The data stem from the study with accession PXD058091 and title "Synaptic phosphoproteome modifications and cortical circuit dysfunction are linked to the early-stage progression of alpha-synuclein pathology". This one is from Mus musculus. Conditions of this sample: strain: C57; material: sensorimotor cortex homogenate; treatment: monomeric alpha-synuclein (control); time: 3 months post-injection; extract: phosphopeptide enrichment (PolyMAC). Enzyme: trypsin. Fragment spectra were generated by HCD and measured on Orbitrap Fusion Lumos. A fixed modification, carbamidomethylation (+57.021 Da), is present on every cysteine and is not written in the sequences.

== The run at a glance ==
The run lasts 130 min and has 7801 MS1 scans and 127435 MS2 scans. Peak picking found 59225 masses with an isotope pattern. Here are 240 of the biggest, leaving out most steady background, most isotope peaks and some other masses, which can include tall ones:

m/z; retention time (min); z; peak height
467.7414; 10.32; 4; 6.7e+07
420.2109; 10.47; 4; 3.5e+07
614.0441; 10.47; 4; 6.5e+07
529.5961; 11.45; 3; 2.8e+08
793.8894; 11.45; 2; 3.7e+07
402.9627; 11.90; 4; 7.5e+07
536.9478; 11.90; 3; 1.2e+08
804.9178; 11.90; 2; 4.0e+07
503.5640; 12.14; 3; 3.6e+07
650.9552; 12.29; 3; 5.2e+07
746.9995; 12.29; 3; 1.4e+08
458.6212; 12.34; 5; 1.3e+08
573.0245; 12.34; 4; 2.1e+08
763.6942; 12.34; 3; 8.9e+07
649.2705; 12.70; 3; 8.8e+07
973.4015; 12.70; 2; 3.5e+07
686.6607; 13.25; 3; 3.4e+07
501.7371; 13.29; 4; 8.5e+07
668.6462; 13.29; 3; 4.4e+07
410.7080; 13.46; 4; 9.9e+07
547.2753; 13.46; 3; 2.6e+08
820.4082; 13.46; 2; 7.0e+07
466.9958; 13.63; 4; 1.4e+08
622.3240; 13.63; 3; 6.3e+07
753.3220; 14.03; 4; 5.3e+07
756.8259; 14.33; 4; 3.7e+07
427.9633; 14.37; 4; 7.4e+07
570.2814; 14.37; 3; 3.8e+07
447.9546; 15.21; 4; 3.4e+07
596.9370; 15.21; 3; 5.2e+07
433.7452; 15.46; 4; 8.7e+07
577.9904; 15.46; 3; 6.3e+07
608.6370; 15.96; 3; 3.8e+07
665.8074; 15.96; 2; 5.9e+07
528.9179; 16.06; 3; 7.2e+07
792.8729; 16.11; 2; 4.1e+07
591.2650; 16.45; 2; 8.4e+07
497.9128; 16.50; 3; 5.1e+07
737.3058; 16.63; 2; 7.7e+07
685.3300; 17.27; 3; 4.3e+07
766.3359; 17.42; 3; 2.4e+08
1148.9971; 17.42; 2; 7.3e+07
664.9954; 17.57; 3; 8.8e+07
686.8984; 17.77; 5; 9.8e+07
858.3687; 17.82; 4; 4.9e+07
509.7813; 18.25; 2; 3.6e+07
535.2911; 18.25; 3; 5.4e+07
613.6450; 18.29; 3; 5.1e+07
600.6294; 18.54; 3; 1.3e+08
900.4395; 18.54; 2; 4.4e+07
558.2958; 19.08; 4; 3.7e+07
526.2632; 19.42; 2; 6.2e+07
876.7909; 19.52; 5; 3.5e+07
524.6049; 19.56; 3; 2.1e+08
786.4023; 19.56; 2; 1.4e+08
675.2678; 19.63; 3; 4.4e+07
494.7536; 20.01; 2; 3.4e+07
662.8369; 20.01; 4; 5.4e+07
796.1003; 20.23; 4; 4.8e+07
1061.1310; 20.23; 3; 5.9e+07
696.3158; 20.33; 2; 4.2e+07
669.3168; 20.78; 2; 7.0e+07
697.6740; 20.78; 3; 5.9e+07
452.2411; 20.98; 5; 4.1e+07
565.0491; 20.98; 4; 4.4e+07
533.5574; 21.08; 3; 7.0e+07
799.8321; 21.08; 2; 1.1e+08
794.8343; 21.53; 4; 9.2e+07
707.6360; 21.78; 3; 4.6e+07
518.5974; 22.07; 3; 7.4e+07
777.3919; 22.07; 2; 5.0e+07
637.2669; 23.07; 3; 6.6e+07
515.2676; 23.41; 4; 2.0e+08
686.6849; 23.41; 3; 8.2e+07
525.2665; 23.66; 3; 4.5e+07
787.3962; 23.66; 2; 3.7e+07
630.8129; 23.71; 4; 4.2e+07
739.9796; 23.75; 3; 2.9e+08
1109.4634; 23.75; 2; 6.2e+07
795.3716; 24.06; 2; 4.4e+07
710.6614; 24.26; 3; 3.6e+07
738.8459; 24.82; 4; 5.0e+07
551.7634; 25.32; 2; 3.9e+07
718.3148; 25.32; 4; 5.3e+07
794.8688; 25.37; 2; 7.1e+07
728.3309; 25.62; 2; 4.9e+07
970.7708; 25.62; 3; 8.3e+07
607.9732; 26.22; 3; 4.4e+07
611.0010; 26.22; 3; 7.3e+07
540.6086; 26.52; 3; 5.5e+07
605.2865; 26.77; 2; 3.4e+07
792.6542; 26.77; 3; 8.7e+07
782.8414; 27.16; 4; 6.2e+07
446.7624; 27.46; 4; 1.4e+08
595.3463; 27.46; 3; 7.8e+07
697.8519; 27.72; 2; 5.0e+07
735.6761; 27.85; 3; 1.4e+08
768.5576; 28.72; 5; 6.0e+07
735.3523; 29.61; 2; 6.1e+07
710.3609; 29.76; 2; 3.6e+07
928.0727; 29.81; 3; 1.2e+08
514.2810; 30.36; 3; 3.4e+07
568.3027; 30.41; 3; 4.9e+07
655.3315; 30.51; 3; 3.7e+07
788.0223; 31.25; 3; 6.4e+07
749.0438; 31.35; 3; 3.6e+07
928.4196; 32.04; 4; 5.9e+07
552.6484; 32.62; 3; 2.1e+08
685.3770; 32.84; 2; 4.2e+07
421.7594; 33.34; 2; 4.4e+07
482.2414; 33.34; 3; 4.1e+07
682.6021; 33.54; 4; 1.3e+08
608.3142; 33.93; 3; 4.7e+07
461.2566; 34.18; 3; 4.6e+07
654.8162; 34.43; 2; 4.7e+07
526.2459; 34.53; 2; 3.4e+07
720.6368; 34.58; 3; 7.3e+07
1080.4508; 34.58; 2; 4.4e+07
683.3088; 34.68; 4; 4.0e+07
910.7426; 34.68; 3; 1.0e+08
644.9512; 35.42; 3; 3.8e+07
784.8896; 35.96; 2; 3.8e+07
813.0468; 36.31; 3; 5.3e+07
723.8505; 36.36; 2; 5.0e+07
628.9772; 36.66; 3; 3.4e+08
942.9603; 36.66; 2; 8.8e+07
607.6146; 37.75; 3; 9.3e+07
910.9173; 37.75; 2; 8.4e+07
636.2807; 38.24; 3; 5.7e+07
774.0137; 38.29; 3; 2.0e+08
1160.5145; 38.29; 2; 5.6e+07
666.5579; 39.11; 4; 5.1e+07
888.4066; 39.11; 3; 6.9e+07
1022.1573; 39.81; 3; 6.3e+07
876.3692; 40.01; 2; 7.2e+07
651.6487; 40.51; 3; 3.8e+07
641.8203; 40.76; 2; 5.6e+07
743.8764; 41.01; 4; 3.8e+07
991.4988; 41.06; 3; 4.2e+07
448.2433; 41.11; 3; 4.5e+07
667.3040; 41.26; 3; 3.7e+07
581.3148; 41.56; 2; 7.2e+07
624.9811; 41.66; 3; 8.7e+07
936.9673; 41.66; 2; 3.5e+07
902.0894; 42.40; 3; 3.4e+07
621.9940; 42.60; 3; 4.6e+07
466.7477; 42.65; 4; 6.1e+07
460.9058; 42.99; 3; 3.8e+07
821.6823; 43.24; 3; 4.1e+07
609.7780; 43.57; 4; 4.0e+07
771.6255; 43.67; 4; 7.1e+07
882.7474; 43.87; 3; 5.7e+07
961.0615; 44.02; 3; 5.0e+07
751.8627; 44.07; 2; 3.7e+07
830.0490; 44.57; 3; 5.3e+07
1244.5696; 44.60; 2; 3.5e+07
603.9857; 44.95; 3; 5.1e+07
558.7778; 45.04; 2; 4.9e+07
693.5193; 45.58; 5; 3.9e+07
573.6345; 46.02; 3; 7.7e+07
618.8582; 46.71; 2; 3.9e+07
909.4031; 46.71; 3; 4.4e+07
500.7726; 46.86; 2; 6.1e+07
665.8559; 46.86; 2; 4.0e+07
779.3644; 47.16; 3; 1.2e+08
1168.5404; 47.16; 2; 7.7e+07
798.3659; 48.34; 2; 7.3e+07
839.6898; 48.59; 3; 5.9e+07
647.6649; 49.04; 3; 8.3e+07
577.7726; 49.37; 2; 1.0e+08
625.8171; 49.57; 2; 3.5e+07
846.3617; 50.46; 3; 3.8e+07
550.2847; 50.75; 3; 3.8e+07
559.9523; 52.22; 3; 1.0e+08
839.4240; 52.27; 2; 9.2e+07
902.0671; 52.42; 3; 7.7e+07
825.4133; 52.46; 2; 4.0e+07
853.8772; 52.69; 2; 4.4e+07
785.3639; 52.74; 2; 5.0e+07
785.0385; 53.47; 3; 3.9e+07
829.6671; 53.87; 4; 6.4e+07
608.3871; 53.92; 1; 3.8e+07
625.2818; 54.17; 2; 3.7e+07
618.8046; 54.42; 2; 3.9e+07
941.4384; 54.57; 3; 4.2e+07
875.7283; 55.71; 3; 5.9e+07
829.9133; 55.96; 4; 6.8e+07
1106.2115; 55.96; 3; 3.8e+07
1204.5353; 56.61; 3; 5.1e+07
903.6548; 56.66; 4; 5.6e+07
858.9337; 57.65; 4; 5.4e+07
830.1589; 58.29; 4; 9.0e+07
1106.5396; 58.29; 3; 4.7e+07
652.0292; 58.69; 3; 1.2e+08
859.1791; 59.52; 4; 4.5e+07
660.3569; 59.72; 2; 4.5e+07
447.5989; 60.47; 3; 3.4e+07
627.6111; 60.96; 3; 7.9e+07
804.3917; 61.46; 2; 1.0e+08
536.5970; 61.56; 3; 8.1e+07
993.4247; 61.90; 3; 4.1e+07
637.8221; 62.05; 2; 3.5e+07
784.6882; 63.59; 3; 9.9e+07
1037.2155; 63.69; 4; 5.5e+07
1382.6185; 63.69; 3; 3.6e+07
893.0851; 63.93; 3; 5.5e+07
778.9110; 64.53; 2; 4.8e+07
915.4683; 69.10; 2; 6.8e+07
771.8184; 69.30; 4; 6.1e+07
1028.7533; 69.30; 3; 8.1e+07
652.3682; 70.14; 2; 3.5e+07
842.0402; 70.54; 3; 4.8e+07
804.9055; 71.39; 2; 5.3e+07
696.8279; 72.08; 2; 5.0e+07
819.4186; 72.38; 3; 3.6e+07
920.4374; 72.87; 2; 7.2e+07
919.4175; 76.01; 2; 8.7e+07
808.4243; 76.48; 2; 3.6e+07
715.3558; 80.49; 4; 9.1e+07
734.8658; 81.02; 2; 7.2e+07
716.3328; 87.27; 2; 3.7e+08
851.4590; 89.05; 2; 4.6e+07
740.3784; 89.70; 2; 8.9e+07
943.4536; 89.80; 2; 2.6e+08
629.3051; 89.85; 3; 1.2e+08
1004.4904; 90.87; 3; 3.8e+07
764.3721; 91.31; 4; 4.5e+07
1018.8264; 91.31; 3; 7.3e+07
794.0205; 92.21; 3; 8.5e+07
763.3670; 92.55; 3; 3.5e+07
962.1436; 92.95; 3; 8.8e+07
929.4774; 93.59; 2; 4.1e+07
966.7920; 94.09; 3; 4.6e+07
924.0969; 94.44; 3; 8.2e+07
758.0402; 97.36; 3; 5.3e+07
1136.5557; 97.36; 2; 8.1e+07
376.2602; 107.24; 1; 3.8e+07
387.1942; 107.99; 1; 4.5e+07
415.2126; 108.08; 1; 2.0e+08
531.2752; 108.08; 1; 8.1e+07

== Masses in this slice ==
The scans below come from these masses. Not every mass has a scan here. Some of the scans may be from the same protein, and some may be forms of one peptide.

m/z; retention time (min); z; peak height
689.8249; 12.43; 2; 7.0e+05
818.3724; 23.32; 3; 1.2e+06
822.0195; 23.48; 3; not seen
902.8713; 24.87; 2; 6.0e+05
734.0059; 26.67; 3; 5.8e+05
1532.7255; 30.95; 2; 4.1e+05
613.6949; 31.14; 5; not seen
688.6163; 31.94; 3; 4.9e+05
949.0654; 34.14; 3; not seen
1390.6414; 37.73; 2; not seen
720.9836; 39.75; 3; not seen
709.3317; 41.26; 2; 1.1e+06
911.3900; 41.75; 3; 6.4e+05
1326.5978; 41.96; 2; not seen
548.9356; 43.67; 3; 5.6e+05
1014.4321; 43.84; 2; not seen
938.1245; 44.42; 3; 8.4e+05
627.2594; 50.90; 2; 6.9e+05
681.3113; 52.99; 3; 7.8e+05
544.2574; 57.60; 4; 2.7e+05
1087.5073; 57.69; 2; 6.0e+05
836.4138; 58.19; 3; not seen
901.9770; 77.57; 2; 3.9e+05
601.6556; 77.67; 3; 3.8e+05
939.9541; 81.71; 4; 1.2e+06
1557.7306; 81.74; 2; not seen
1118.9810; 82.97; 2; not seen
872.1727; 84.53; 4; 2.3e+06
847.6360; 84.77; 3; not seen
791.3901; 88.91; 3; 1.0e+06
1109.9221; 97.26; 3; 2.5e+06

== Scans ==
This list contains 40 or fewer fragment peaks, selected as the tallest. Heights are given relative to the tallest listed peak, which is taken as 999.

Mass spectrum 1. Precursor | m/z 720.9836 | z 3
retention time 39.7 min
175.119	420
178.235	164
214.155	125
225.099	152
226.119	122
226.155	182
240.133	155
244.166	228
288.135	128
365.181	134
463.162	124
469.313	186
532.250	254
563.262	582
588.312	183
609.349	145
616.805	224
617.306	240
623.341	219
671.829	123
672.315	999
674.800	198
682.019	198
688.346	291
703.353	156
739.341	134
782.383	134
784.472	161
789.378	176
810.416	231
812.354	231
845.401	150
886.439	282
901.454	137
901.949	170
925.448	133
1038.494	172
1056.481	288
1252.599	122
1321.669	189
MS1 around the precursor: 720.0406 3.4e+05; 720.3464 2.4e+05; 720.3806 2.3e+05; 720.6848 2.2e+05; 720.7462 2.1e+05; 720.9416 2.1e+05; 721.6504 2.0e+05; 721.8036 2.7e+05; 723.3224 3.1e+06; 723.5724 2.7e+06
Top hit: LGDPDGAGEPPST(+79.97)PSGLGAGGDR isolated at M+1 [0.40]; LGDPDGAGEPPS(+79.97)TPSGLGAGGDR isolated at M+1 [0.15]
The fragments leave the site open.
Source protein: Dystrophia myotonica WD repeat-containing protein (Dmwd, Q08274), if the peptide is right
Fragment assignments under the best match:
175.119	y(1)
532.250	y(6)
789.378	y(9)
886.439	y(10)
674.800	y(14)++
812.354	b(9)
365.181	b(4)-H2O

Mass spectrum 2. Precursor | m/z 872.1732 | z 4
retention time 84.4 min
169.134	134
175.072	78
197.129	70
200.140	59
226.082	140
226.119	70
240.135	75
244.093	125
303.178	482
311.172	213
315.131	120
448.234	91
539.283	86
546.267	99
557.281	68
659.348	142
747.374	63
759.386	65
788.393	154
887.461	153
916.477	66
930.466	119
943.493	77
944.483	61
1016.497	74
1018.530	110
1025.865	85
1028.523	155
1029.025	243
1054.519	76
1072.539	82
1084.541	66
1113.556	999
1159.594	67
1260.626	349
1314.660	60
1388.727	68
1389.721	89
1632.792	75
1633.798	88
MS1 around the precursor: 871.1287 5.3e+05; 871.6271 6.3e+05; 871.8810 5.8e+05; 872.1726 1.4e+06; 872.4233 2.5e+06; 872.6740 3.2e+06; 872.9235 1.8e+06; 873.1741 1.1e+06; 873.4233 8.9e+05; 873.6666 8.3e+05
Top hit: SSS(+79.97)APNVHINTIEPVNIDEKFPEVELQDQR [0.45]; SSSAPNVHINT(+79.97)IEPVNIDEKFPEVELQDQR [0.45]; S(+79.97)SSAPNVHINTIEPVNIDEKFPEVELQDQR [0.05]
The fragments leave the site open.
Source protein: a variant or close relative of Serine/threonine-protein kinase B-raf (Braf, P28028)
Fragment assignments under the best match:
303.178	y(2)
546.267	y(4)
659.348	y(5)
788.393	y(6)
887.461	y(7)
1016.497	y(8)
1113.556	y(9)
557.281	y(9)++
1260.626	y(10)
1388.727	y(11)
759.386	y(12)++
1632.792	y(13)
930.466	y(15)++
1028.523	y(17)++
175.072	b(2)
1084.541	y(18)-NH3++
244.093	b(3)-H3PO4
315.131	b(4)-H3PO4
169.134	int(PV-CO)
197.129	int(PV)
311.172	int(PNV)
448.234	int(PNVH)
539.283	int(PVNID)
1029.025	y(17)++ 13C
1389.721	y(11) 13C
1633.798	y(13) 13C

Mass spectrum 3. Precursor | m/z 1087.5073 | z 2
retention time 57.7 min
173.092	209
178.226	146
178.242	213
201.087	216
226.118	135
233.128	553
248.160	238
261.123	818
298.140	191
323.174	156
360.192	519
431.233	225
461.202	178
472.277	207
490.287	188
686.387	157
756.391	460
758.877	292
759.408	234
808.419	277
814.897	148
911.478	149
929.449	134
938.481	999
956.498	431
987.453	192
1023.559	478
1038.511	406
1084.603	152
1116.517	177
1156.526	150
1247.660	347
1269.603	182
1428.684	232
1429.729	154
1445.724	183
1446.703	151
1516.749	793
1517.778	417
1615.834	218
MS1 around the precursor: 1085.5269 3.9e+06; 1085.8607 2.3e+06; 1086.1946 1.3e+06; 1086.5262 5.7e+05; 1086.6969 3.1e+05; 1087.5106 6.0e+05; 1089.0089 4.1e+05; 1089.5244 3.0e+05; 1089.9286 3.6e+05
Top hit: AEPYVAS(+79.97)EYKTVHEELTK [0.99]
Source protein: Dedicator of cytokinesis protein 9 (Dock9, Q8BIK4)
Fragment assignments:
248.160	y(2)
490.287	y(4)
756.391	y(6)
956.498	y(8)
1084.603	y(9)
1247.660	y(10)
201.087	b(2)
298.140	b(3)
461.202	b(4)
472.277	y(4)-H2O
1445.724	y(12)-H3PO4
1516.749	y(13)-H3PO4
758.877	y(13)-H3PO4++
1615.834	y(14)-H3PO4
808.419	y(14)-H3PO4++
173.092	a(2)
1038.511	parent-H3PO4++
233.128	int(PY-CO)
261.123	int(PY)
360.192	int(PYV)

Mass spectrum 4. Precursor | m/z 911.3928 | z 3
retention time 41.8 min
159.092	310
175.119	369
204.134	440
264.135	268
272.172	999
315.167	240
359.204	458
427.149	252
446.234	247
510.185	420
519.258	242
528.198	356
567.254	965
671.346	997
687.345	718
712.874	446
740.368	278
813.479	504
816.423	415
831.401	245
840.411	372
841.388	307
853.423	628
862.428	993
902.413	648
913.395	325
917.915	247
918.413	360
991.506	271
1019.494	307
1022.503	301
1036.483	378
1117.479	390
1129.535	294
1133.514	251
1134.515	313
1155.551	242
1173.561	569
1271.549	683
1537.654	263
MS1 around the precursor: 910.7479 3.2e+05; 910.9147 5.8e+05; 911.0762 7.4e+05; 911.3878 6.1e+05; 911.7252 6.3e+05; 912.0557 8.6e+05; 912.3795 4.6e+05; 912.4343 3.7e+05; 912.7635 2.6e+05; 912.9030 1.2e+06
Top hit: QAEDTISNASSQLSS(+79.97)PPTS(+79.97)PQSSPR [0.40]; QAEDTISNASSQLS(+79.97)SPPTS(+79.97)PQSSPR [0.40]
The fragments leave the site open.
Source protein: Rap guanine nucleotide exchange factor 2 (Rapgef2, Q8CHG7), if the peptide is right
Fragment assignments under the best match:
175.119	y(1)
272.172	y(2)
359.204	y(3)
446.234	y(4)
671.346	y(6)
567.254	y(10)++
740.368	y(7)-H3PO4
427.149	b(4)-NH3
528.198	b(5)-NH3
913.395	b(9)-NH3
315.167	int(ISN)

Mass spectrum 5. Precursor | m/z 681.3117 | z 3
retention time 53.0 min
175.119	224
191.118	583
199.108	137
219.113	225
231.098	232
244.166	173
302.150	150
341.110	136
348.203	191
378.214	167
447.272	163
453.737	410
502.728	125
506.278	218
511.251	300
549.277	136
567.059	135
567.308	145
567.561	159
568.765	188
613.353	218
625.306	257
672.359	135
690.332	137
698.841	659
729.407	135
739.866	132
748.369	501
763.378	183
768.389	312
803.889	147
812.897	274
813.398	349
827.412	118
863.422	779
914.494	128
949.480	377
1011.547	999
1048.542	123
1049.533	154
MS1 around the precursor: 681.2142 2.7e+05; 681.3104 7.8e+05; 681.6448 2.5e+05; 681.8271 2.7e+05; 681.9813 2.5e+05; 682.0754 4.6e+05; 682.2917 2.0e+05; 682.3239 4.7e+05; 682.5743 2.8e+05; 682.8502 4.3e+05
Top hit: AFTEVFLDDSHS(+79.97)PANRR [0.65]; AFTEVFLDDS(+79.97)HSPANRR [0.35]
The fragments leave the site open.
Source protein: Autophagy-related protein 2 homolog B (Atg2b, Q80XK6)
Fragment assignments under the best match:
175.119	y(1)
613.353	y(5)
502.728	y(8)++
219.113	b(2)
453.737	y(8)-H3PO4++
511.251	y(9)-H3PO4++
568.765	y(10)-H3PO4++
625.306	y(11)-H3PO4++
698.841	y(12)-H3PO4++
748.369	y(13)-H3PO4++
812.897	y(14)-H3PO4++
863.422	y(15)-H3PO4++
302.150	b(3)-H2O
191.118	a(2)
231.098	int(TE)
813.398	y(14)-H3PO4++ 13C

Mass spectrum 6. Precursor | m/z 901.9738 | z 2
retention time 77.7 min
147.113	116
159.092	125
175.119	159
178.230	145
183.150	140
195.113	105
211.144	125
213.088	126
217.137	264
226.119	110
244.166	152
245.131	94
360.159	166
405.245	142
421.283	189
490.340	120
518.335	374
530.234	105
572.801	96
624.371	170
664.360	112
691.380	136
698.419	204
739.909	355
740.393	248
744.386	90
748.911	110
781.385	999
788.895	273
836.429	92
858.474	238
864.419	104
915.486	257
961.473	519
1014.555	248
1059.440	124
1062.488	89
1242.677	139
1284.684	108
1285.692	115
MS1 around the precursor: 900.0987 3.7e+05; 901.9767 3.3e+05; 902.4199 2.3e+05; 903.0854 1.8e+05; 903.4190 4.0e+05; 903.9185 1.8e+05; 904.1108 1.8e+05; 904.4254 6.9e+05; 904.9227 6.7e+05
Top hit: ILPPPLIPT(+79.97)PPPDEAR [0.90]
Source protein: Sorting nexin-15 (Snx15, Q91WE1)
Fragment assignments:
175.119	y(1)
781.385	y(7)
1059.440	y(9)
530.234	y(9)++
788.895	y(14)++
421.283	b(4)
518.335	b(5)
864.419	y(8)-H3PO4
961.473	y(9)-H3PO4
1284.684	y(12)-H3PO4
691.380	y(13)-H3PO4++
739.909	y(14)-H3PO4++
836.429	y(15)-H2O++
490.340	a(5)
183.150	int(LP-CO)
195.113	int(PP)
211.144	int(LP)
213.088	int(PD)
1285.692	y(12)-H3PO4 13C

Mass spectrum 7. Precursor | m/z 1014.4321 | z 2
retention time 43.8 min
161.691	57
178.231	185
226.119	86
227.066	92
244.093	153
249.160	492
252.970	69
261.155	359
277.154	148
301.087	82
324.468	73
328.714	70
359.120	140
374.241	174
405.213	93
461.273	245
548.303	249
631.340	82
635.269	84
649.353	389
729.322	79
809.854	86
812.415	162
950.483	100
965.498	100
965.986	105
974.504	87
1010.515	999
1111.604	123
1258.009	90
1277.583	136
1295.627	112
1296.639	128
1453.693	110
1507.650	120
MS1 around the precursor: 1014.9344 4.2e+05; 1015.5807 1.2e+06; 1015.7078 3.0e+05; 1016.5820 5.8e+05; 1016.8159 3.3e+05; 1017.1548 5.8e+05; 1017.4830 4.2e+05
Top hit: YLQDDTS(+79.97)DPTYTSSLGGK [0.60]; YLQDDT(+79.97)SDPTYTSSLGGK [0.40]
The fragments leave the site open.
Source protein: Ephrin type-B receptor 1 (Ephb1, Q8CBF3)
Fragment assignments under the best match:
261.155	y(3)
374.241	y(4)
461.273	y(5)
548.303	y(6)
649.353	y(7)
812.415	y(8)
1010.515	y(10)
277.154	b(2)
405.213	b(3)
635.269	b(5)
631.340	y(7)-H2O
249.160	a(2)
244.093	int(QD)
359.120	int(QDD)

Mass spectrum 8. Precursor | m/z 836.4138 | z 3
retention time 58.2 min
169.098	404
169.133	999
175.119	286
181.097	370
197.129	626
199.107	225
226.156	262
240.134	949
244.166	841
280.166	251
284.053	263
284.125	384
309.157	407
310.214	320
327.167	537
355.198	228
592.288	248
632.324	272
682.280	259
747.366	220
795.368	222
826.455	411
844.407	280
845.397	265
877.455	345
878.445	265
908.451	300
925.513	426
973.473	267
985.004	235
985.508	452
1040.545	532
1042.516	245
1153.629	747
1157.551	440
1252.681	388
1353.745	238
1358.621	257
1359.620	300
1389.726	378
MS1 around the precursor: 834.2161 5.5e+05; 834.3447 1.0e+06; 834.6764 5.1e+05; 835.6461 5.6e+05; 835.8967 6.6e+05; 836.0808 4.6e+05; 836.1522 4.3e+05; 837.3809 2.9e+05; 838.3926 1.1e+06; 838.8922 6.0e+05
Top hit: S(+79.97)LGSLSQGSANATVLDVAQTGGHKK isolated at M+1 [0.80]; SLGS(+79.97)LSQGSANATVLDVAQTGGHKK isolated at M+1 [0.10]
The fragments leave the site open.
Source protein: Rap guanine nucleotide exchange factor 2 (Rapgef2, Q8CHG7)
Fragment assignments under the best match:
826.455	y(8)
925.513	y(9)
1040.545	y(10)
1153.629	y(11)
1252.681	y(12)
1353.745	y(13)
877.455	y(18)++
985.004	y(20)++
240.134	b(3)-H3PO4
327.167	b(4)-H3PO4
985.508	y(20)++ 13C

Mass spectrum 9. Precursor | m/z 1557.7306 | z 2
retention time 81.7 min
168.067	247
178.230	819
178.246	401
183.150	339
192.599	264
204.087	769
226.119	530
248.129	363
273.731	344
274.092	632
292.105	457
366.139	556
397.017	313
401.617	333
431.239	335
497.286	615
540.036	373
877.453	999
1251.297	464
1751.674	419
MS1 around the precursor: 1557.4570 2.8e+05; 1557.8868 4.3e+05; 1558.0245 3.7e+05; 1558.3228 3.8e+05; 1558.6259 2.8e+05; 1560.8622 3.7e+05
Top hit: not identified

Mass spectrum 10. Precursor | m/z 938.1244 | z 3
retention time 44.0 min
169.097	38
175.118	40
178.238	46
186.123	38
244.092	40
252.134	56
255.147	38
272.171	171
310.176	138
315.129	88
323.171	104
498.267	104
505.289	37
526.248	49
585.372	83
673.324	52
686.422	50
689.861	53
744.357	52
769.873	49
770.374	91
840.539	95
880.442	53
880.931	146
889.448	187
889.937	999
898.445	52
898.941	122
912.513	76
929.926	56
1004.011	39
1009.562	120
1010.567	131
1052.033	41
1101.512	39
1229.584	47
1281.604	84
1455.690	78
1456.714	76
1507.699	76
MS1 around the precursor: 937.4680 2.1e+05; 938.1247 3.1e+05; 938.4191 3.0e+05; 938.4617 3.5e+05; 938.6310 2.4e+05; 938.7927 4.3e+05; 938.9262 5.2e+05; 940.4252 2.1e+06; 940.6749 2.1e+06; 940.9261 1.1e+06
Top hit: QDAIGKPPPSSTSAGNQS(+79.97)PPETPVLTR [0.70]; QDAIGKPPPSSTS(+79.97)AGNQSPPETPVLTR [0.05]; QDAIGKPPPSS(+79.97)TSAGNQSPPETPVLTR [0.05]; QDAIGKPPPS(+79.97)STSAGNQSPPETPVLTR [0.05]
The fragments leave the site open.
Source protein: Protein kinase C binding protein 1 (Zmynd8, Q80Y82)
Fragment assignments under the best match:
175.118	y(1)
585.372	y(5)
686.422	y(6)
912.513	y(8)
1009.562	y(9)
505.289	y(9)++
244.092	b(2)
315.129	b(3)
186.123	y(3)-H2O++
1010.567	y(9) 13C

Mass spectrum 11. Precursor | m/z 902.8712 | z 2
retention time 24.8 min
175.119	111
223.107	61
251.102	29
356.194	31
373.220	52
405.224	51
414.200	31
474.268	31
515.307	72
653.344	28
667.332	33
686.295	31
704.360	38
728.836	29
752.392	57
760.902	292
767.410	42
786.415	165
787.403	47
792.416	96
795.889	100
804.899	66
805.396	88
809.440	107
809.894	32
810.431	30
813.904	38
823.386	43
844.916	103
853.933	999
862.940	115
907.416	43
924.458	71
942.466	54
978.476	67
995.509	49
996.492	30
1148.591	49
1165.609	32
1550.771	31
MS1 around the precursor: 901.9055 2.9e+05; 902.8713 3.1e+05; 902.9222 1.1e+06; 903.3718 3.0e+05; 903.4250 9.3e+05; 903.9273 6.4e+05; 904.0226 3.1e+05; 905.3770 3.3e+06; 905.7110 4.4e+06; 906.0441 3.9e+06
Top hit: SYIS(+79.97)PHSS(+79.97)PSQTPTR [0.65]; SYIS(+79.97)PHS(+79.97)SPSQTPTR [0.20]
The fragments leave the site open.
Source protein: a variant or close relative of Autophagy-related protein 2 homolog B (Atg2b, Q80XK6)
Fragment assignments under the best match:
175.119	y(1)
373.220	y(3)
474.268	y(4)
786.415	y(7)
251.102	b(2)
356.194	y(3)-NH3
942.466	y(9)-H3PO4
728.836	y(13)-H3PO4++
223.107	a(2)

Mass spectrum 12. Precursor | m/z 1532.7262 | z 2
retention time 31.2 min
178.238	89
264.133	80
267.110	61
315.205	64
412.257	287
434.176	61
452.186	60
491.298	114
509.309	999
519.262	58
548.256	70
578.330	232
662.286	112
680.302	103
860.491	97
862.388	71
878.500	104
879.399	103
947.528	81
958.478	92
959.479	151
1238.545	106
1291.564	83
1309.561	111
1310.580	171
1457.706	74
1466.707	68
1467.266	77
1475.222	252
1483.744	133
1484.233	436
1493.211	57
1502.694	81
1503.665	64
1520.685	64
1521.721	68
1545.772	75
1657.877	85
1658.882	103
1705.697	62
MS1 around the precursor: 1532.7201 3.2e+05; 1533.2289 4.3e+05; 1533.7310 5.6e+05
Top hit: EHANIDAQSGSQAPNPSTTISPGKS(+79.97)PPPAK [0.90]
Source protein: NAD-dependent protein deacetylase sirtuin-2 (Sirt2, Q8VDQ8)
Fragment assignments:
315.205	y(3)
412.257	y(4)
509.309	y(5)
958.478	y(9)
267.110	b(2)
452.186	b(4)
680.302	b(6)
879.399	b(8)
1238.545	b(12)
1520.685	b(15)
578.330	y(6)-H3PO4
947.528	y(10)-H3PO4
434.176	b(4)-H2O
662.286	b(6)-H2O
1291.564	b(13)-H2O
1483.744	parent-H3PO4++

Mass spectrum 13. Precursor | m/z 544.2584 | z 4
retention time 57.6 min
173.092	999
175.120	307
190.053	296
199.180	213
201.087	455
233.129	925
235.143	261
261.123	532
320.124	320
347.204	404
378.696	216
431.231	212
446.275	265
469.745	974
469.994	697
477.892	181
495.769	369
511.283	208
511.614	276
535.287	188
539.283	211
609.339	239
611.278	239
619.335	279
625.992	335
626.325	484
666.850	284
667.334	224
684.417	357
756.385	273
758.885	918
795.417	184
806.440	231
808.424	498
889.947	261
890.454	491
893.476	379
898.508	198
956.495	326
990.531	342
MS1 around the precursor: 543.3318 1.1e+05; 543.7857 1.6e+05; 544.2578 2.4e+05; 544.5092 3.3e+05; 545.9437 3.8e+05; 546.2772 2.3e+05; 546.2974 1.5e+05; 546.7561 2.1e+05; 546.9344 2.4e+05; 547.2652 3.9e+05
The same neutral mass as scan 3, at another charge and at about the same time. The peaks in common include scan 3's b(2), y(6) and y(8).
Top hit: AEPYVAS(+79.97)EYKTVHEELTK [0.75]; AEPYVASEYKT(+79.97)VHEELTK [0.10]
The fragments leave the site open.
Source protein: Dedicator of cytokinesis protein 9 (Dock9, Q8BIK4)
Fragment assignments under the best match:
619.335	y(5)
756.385	y(6)
378.696	y(6)++
956.495	y(8)
201.087	b(2)
469.745	y(8)-H2O++
758.885	y(13)-H3PO4++
808.424	y(14)-H3PO4++
889.947	y(15)-H3PO4++
611.278	b(11)-H3PO4++
173.092	a(2)
890.454	y(15)-H3PO4++ 13C

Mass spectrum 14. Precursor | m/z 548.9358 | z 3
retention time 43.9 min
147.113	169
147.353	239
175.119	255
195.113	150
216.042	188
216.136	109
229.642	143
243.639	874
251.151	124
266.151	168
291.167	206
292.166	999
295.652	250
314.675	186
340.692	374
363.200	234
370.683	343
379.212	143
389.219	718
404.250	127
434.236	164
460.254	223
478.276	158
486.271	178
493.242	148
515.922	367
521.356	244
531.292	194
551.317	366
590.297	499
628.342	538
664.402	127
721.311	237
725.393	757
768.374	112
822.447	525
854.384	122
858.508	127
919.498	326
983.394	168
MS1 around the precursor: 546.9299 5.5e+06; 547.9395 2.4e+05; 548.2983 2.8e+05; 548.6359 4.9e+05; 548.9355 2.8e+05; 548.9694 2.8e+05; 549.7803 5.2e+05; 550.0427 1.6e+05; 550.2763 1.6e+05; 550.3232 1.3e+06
Top hit: unassigned
Seems to contain ions of: AAPPPPPPPPPPLGADR [z=3] - y(1) 175.119, b(6) 531.292, b(7) 628.342, b(8) 725.393, b(9) 822.447, b(10) 919.498

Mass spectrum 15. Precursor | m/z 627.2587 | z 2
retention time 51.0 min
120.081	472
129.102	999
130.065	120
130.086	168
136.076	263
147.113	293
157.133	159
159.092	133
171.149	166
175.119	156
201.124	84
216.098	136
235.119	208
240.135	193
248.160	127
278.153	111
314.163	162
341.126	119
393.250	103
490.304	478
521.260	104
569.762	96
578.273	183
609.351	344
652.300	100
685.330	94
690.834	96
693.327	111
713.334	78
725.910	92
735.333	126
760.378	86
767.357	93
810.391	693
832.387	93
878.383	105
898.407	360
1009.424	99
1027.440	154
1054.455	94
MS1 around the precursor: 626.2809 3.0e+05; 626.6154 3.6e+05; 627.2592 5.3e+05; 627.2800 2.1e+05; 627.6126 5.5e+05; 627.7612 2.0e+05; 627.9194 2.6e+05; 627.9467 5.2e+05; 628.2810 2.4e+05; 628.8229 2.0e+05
Top hit: KEYT(+79.97)MGWMK [0.99]
Source protein: NAD-dependent protein deacetylase sirtuin-2 (Sirt2, Q8VDQ8)
Fragment assignments:
147.113	y(1)
278.153	y(2)
521.260	y(4)
652.300	y(5)
129.102	y(1)-H2O
130.086	y(1)-NH3
735.333	y(6)-H3PO4
898.407	y(7)-H3PO4
1027.440	y(8)-H3PO4
240.135	b(2)-H2O
878.383	b(7)-H3PO4
1009.424	b(8)-H3PO4
578.273	parent-H3PO4++
136.076	Imm-Y
159.092	Imm-W

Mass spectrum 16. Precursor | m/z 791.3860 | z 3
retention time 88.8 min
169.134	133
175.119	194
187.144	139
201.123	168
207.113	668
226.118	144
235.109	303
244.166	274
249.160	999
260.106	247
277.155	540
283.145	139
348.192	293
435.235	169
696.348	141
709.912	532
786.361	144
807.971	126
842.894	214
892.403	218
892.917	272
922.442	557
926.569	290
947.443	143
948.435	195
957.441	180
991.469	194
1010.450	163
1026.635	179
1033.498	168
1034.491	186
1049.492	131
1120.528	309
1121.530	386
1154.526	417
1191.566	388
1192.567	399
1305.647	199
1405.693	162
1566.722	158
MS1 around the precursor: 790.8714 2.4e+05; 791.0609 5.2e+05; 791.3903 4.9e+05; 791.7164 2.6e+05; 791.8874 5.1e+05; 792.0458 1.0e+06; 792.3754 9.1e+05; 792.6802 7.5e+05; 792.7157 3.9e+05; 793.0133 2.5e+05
Top hit: unidentified
Seems to contain ions of: YLALESMCTLASSEFSHEAVK [z=3] - b(2) 277.155, b(3) 348.192, y(9) 1033.498, y(10) 1120.528, y(11) 1191.566, y(13) 1405.693

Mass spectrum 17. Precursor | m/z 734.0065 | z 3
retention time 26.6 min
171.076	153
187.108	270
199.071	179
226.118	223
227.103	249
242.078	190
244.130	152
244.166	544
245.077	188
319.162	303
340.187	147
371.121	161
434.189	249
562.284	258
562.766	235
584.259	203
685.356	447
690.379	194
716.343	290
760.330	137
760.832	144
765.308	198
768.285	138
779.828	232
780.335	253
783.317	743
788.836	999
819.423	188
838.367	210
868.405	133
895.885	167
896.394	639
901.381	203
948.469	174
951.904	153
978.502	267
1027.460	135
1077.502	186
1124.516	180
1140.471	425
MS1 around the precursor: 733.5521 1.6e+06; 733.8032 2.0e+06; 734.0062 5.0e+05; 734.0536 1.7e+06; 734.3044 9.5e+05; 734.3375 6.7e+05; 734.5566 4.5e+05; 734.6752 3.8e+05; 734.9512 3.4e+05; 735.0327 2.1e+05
Top hit: IKQHLENDPGS(+79.97)NEDADIPK [0.60]
Source protein: Thioredoxin-like protein 1 (Txnl1, Q8CDN6), if the peptide is right
Fragment assignments:
244.166	y(2)
978.502	b(8)
1027.460	b(18)++
1124.516	y(11)-H3PO4
562.766	y(11)-H3PO4++

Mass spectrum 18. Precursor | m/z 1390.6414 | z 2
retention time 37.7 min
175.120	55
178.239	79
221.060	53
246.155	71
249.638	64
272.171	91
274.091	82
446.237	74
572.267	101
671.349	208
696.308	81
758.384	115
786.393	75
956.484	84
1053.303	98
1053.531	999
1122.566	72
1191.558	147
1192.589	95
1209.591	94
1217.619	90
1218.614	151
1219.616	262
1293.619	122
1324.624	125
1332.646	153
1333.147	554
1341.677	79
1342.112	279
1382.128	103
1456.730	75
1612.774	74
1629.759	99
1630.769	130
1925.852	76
Top hit: KQAEDTISNASSQLSS(+79.97)PPTSPQSSPR [0.85]
Source protein: Rap guanine nucleotide exchange factor 2 (Rapgef2, Q8CHG7)
Fragment assignments:
175.120	y(1)
272.171	y(2)
446.237	y(4)
671.349	y(6)
758.384	y(7)
956.484	y(9)
1053.531	y(10)
572.267	b(5)
786.393	b(7)
1122.566	y(11)-H3PO4
1209.591	y(12)-H3PO4
1629.759	b(16)-H3PO4
1341.677	parent-H3PO4++
1382.128	parent-NH3++
1630.769	b(16)-H3PO4 13C

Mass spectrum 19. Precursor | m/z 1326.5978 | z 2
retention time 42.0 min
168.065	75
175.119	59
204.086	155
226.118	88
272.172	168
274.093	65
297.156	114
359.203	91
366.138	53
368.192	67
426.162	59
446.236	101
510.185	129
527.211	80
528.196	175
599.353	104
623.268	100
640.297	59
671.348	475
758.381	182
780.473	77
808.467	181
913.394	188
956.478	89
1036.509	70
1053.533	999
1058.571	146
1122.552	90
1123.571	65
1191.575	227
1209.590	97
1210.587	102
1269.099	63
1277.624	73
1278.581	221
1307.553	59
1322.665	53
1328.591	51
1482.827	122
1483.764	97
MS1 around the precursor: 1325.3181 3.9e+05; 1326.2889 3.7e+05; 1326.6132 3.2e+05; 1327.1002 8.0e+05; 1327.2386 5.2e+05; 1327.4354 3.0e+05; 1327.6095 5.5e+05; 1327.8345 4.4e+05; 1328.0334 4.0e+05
Compared with scan 18, this peptide measures about 128.09 Da lighter. Shared peaks include that scan's y(1), y(2), y(4), y(6), y(7), y(9) and y(10).
Top hit: QAEDTISNASSQLSS(+79.97)PPTSPQSSPR [0.85]
Source protein: Rap guanine nucleotide exchange factor 2 (Rapgef2, Q8CHG7)
Fragment assignments:
175.119	y(1)
272.172	y(2)
359.203	y(3)
446.236	y(4)
671.348	y(6)
758.381	y(7)
956.478	y(9)
1053.533	y(10)
1307.553	y(12)
1036.509	y(10)-NH3
1122.552	y(11)-H3PO4
1209.590	y(12)-H3PO4
1322.665	y(13)-H3PO4
426.162	b(4)-H2O
527.211	b(5)-H2O
528.196	b(5)-NH3
640.297	b(6)-H2O
913.394	b(9)-NH3
1328.591	b(13)-NH3
226.118	int(PQ)
1210.587	y(12)-H3PO4 13C

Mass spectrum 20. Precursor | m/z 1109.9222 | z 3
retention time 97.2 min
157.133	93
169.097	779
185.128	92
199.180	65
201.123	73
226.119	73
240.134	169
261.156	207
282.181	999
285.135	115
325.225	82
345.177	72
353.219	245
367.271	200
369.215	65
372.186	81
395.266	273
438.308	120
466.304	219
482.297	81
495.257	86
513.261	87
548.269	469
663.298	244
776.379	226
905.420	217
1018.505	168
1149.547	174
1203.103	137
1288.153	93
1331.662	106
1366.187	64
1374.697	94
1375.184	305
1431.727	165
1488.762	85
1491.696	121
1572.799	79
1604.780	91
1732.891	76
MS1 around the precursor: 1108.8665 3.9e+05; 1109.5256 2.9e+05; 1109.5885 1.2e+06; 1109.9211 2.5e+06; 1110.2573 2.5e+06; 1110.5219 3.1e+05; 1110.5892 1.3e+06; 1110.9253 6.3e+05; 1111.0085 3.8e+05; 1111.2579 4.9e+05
Top hit: IAPALISSGISVVEQ(+0.98)EKLDNLMLELDGTENK [0.85]
Source protein: Gamma-enolase (Eno2, P17183)
Fragment assignments:
261.156	y(2)
548.269	y(5)
663.298	y(6)
776.379	y(7)
905.420	y(8)
1018.505	y(9)
1149.547	y(10)
1491.696	y(13)
1604.780	y(14)
1732.891	y(15)
1203.103	y(21)++
1288.153	y(23)++
1331.662	y(24)++
1375.184	y(25)++
1431.727	y(26)++
185.128	b(2)
282.181	b(3)
353.219	b(4)
466.304	b(5)
372.186	y(3)-H2O
1366.187	y(25)-H2O++
157.133	a(2)
325.225	a(4)
438.308	a(5)
169.097	int(AP)
201.123	int(IS)
240.134	int(APA)
345.177	int(ISSG)
395.266	int(PALI)
482.297	int(PALIS)

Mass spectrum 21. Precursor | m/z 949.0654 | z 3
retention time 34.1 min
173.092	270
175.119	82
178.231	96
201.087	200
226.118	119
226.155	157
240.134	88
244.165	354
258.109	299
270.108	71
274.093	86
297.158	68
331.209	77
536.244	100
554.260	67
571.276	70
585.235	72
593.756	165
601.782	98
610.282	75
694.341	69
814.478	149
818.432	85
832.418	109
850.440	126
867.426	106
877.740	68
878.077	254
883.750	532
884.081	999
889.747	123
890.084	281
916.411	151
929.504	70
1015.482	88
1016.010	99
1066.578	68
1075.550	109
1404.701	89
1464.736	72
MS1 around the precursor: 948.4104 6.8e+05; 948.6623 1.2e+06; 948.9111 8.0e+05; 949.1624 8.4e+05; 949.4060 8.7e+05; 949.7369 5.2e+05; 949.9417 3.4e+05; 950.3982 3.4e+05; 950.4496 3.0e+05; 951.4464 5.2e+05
Top hit: RTGES(+79.97)ARSEDDAAS(+79.97)GEHDIQIEGVR [0.30]; RTGESARS(+79.97)EDDAAS(+79.97)GEHDIQIEGVR [0.30]; RT(+79.97)GESARSEDDAAS(+79.97)GEHDIQIEGVR [0.25]
The fragments leave the site open.
Source protein: Synaptic vesicle 2-related protein (Svop, Q8BFT9)
Fragment assignments under the best match:
175.119	y(1)
331.209	y(3)
814.478	y(7)
929.504	y(8)
585.235	b(10)++
536.244	b(10)-H3PO4++
593.756	b(11)-H3PO4++
916.411	parent-H3PO4+++

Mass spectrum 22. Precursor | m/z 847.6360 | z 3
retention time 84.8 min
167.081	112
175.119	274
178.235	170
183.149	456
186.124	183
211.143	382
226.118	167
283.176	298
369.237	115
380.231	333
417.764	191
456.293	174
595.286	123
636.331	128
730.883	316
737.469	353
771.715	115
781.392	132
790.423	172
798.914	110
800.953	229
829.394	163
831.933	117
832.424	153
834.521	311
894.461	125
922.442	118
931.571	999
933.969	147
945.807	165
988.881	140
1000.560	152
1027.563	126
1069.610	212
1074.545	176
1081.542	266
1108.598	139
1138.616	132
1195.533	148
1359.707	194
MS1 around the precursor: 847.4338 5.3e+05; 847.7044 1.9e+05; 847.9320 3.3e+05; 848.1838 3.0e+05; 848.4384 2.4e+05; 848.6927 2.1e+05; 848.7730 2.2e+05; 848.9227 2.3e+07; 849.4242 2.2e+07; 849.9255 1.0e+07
Top hit: unidentified

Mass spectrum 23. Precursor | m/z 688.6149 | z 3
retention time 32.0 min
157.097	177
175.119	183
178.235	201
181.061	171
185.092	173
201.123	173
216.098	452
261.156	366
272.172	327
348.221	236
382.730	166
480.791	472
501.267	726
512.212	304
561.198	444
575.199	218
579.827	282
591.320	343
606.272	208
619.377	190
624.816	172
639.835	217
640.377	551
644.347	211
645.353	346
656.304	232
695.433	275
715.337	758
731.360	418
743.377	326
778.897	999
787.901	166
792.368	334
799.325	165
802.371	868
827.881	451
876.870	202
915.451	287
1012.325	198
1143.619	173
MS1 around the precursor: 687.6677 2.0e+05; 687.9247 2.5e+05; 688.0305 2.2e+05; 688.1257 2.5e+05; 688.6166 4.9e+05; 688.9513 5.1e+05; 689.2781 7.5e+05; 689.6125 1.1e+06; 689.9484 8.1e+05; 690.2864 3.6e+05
Top hit: LGCHS(+79.97)FDDHLSPNQDGGK [0.90]
Source protein: Protein unc-80 homolog (Unc80, Q8BLN6)
Fragment assignments:
261.156	y(3)
715.337	y(7)
802.371	y(8)
915.451	y(9)
1012.325	b(8)
575.199	b(9)++
799.325	b(7)-H3PO4
512.212	int(PNQDG)

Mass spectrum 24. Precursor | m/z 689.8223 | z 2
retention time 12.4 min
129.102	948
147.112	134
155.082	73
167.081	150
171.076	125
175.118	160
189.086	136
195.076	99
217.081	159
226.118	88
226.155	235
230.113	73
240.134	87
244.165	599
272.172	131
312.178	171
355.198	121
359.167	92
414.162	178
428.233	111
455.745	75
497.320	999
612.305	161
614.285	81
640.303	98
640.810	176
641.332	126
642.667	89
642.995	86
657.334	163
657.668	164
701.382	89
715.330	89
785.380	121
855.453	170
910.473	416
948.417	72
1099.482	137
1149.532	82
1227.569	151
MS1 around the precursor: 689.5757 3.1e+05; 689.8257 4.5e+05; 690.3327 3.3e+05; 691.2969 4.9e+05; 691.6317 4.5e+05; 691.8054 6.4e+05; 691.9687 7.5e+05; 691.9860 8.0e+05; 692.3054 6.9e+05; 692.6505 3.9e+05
Top hit: unassigned

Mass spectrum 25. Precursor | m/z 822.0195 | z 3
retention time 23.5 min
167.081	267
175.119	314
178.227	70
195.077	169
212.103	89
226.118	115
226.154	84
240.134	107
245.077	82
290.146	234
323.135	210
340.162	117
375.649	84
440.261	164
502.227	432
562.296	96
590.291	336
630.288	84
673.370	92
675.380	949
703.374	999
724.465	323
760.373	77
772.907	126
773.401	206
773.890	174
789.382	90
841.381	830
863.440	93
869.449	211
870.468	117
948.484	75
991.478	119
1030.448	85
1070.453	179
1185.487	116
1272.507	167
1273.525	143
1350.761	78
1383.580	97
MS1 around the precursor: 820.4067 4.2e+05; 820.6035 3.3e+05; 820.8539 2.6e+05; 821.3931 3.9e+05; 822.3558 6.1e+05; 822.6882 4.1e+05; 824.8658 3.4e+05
Top hit: RGSTTSIPS(+79.97)PQSDGGDPNQPDDR [0.98]
Source protein: Nucleotidyltransferase MB21D2 (Mb21d2, Q8C525)
Fragment assignments:
175.119	y(1)
290.146	y(2)
502.227	y(4)
630.288	y(5)
841.381	y(7)
1070.453	y(10)
1185.487	y(11)
1272.507	y(12)
590.291	b(6)
703.374	b(7)
1030.448	b(20)++
869.449	b(9)-H3PO4
562.296	a(6)
675.380	a(7)
212.103	int(PN)
226.118	int(PQ)
340.162	int(PNQ)

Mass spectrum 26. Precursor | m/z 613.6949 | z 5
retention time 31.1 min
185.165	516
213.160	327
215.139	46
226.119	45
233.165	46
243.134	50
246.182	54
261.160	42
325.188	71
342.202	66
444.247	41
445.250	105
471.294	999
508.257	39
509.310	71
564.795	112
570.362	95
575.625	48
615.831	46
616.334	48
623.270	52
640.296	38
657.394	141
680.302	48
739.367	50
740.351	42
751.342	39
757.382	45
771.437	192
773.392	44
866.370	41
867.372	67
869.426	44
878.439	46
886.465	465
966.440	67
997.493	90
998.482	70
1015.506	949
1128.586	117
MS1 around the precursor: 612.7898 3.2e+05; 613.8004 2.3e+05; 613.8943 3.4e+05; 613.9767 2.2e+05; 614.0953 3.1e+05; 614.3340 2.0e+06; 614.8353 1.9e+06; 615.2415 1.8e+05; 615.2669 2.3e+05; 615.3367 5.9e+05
Top hit: EHANIDAQSGSQAPNPSTTIS(+79.97)PGKSPPPAK [0.20]; EHANIDAQSGSQAPNPSTTISPGKS(+79.97)PPPAK [0.20]; EHANIDAQSGSQAPNPS(+79.97)TTISPGKSPPPAK [0.05]
The fragments leave the site open.
Source protein: NAD-dependent protein deacetylase sirtuin-2 (Sirt2, Q8VDQ8), if the peptide is right
Fragment assignments under the best match:
509.310	y(5)
261.160	y(8)+++
878.439	y(17)++
680.302	b(6)
751.342	b(7)
966.440	b(9)
869.426	y(17)-H2O++
Probable co-eluting peptide: VLEDNSVPQVK [z=2] - b(2) 213.160, y(2) 246.182, b(3) 342.202, y(4) 471.294, y(5) 570.362, y(6) 657.394, b(7) 757.382, y(7) 771.437, y(8) 886.465, y(9) 1015.506

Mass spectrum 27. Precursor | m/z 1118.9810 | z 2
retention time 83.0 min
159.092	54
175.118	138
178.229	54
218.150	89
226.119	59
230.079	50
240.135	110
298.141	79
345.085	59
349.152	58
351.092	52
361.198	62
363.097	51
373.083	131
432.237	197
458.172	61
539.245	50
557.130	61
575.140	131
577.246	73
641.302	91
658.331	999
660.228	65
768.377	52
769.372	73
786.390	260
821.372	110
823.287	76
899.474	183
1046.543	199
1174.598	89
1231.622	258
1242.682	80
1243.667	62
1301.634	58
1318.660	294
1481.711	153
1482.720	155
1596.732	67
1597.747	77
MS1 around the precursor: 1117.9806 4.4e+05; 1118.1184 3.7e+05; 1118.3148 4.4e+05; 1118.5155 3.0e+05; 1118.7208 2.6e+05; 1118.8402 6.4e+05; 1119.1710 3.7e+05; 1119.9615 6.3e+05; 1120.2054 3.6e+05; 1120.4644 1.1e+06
Top hit: not identified

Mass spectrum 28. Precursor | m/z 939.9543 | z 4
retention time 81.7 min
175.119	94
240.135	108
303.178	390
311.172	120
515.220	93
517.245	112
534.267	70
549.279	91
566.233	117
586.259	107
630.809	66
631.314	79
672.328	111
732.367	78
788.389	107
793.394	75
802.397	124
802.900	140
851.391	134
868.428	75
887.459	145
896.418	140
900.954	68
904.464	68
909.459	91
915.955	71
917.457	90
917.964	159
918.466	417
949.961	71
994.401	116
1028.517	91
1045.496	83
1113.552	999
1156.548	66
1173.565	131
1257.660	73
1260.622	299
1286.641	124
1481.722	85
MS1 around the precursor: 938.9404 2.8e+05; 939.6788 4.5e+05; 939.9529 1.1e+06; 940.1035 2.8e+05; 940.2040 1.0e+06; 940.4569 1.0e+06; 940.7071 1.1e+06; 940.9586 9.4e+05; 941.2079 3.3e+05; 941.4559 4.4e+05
Top hit: DRSSS(+79.97)APNVHINTIEPVNIDEKFPEVELQDQR [0.35]; DRSS(+79.97)SAPNVHINTIEPVNIDEKFPEVELQDQR [0.30]; DRS(+79.97)SSAPNVHINTIEPVNIDEKFPEVELQDQR [0.25]
The fragments leave the site open.
Source protein: a variant or close relative of Serine/threonine-protein kinase B-raf (Braf, P28028)
Fragment assignments under the best match:
175.119	y(1)
303.178	y(2)
788.389	y(6)
887.459	y(7)
1113.552	y(9)
1260.622	y(10)
630.809	y(10)++
1028.517	y(17)++
994.401	b(9)
566.233	b(10)++
851.391	b(15)++
515.220	b(5)-H3PO4
586.259	b(6)-H3PO4
896.418	b(9)-H3PO4
517.245	b(10)-H3PO4++
802.397	b(15)-H3PO4++
311.172	int(PNV)
631.314	y(10)++ 13C
802.900	b(15)-H3PO4++ 13C

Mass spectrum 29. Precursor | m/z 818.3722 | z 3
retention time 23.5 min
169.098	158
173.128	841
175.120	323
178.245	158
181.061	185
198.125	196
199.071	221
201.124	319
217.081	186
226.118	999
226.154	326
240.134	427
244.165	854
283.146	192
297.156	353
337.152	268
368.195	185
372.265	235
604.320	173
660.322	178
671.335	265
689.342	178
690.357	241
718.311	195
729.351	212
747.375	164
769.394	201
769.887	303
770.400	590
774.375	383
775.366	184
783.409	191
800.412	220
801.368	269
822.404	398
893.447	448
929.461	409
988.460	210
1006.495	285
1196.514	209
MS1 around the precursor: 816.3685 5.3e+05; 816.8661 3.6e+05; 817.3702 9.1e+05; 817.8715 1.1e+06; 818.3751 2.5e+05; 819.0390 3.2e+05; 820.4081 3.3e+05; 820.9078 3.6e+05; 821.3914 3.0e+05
Top hit: no peptide assigned

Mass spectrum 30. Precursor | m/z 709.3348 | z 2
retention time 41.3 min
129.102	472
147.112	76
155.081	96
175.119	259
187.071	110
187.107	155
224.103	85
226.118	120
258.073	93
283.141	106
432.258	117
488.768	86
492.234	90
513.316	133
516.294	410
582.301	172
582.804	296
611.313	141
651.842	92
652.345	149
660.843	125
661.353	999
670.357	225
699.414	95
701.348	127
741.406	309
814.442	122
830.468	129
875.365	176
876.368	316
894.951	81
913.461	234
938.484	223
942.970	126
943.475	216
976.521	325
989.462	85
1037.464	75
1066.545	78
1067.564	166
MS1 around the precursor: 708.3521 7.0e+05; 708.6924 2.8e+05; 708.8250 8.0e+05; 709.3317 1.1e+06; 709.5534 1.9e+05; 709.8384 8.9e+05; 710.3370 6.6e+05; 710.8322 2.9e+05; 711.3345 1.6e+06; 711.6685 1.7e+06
Top hit: VGPGAGAS(+79.97)PGAPPFR [0.90]
Source protein: Gem-associated protein 5 (Gemin5, Q8BX17)
Fragment assignments:
175.119	y(1)
516.294	y(4)
741.406	y(7)
938.484	y(10)-H3PO4
1066.545	y(12)-H3PO4
582.301	y(13)-H3PO4++
129.102	a(2)
226.118	int(PGA)
283.141	int(GPGA)

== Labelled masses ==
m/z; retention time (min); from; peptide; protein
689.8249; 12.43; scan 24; unknown; -
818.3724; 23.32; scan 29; unknown; -
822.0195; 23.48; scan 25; RGSTTSIPS(+79.97)PQSDGGDPNQPDDR; Mb21d2
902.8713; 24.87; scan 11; SYIS(+79.97)PHSS(+79.97)PSQTPTR (site uncertain); a variant or close relative of Atg2b
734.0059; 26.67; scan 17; IKQHLENDPGS(+79.97)NEDADIPK (uncertain); Txnl1, if the peptide is right
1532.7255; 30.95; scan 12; EHANIDAQSGSQAPNPSTTISPGKS(+79.97)PPPAK; Sirt2
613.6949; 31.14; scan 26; EHANIDAQSGSQAPNPSTTIS(+79.97)PGKSPPPAK (only a guess); Sirt2, if the peptide is right
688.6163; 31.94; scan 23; LGCHS(+79.97)FDDHLSPNQDGGK; Unc80
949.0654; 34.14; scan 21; RTGES(+79.97)ARSEDDAAS(+79.97)GEHDIQIEGVR (site uncertain); Svop
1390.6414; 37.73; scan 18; KQAEDTISNASSQLSS(+79.97)PPTSPQSSPR; Rapgef2
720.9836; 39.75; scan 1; LGDPDGAGEPPST(+79.97)PSGLGAGGDR isolated at M+1 (only a guess); Dmwd, if the peptide is right
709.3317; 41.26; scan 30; VGPGAGAS(+79.97)PGAPPFR; Gemin5
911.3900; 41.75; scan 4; QAEDTISNASSQLSS(+79.97)PPTS(+79.97)PQSSPR (only a guess); Rapgef2, if the peptide is right
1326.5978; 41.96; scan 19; QAEDTISNASSQLSS(+79.97)PPTSPQSSPR; Rapgef2
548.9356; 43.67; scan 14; unknown; -
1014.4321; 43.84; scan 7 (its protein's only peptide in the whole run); YLQDDTS(+79.97)DPTYTSSLGGK (site uncertain); Ephb1 (rests on one peptide)
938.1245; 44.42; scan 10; QDAIGKPPPSSTSAGNQS(+79.97)PPETPVLTR (site uncertain); Zmynd8
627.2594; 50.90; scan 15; KEYT(+79.97)MGWMK; Sirt2
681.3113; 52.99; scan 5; AFTEVFLDDSHS(+79.97)PANRR (site uncertain); Atg2b
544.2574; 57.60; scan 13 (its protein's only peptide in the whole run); AEPYVAS(+79.97)EYKTVHEELTK (site uncertain); Dock9 (rests on one peptide)
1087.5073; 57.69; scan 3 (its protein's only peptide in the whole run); AEPYVAS(+79.97)EYKTVHEELTK; Dock9 (rests on one peptide)
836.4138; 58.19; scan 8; S(+79.97)LGSLSQGSANATVLDVAQTGGHKK isolated at M+1 (site uncertain); Rapgef2
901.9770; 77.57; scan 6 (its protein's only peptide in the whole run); ILPPPLIPT(+79.97)PPPDEAR; Snx15 (rests on one peptide)
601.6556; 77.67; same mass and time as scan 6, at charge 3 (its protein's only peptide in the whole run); ILPPPLIPT(+79.97)PPPDEAR; Snx15 (rests on one peptide)
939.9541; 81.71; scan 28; DRSSS(+79.97)APNVHINTIEPVNIDEKFPEVELQDQR (site uncertain); a variant or close relative of Braf
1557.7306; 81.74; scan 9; unknown; -
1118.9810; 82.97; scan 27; unknown; -
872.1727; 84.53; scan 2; SSS(+79.97)APNVHINTIEPVNIDEKFPEVELQDQR (site uncertain); a variant or close relative of Braf
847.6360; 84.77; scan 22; unknown; -
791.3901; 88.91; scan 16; unknown; -
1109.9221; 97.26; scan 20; IAPALISSGISVVEQ(+0.98)EKLDNLMLELDGTENK; Eno2

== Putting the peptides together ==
- Scans 2 and 28: 2 peptides of Serine/threonine-protein kinase B-raf (Braf, P28028) or of its close relatives.
- Scans 5 and 11: 2 peptides of Autophagy-related protein 2 homolog B (Atg2b, Q80XK6) or of its close relatives.
- Scans 8, 18 and 19: 3 peptides of Rap guanine nucleotide exchange factor 2 (Rapgef2, Q8CHG7). These scans cover residues 930-954 and 1100-1125 of its 1496 residues. Scan 4 may belong here too.
- Scans 12 and 15: 2 peptides of NAD-dependent protein deacetylase sirtuin-2 (Sirt2, Q8VDQ8). These scans cover residues 202-210 and 348-377 of its 389 residues. Scan 26 may belong here too.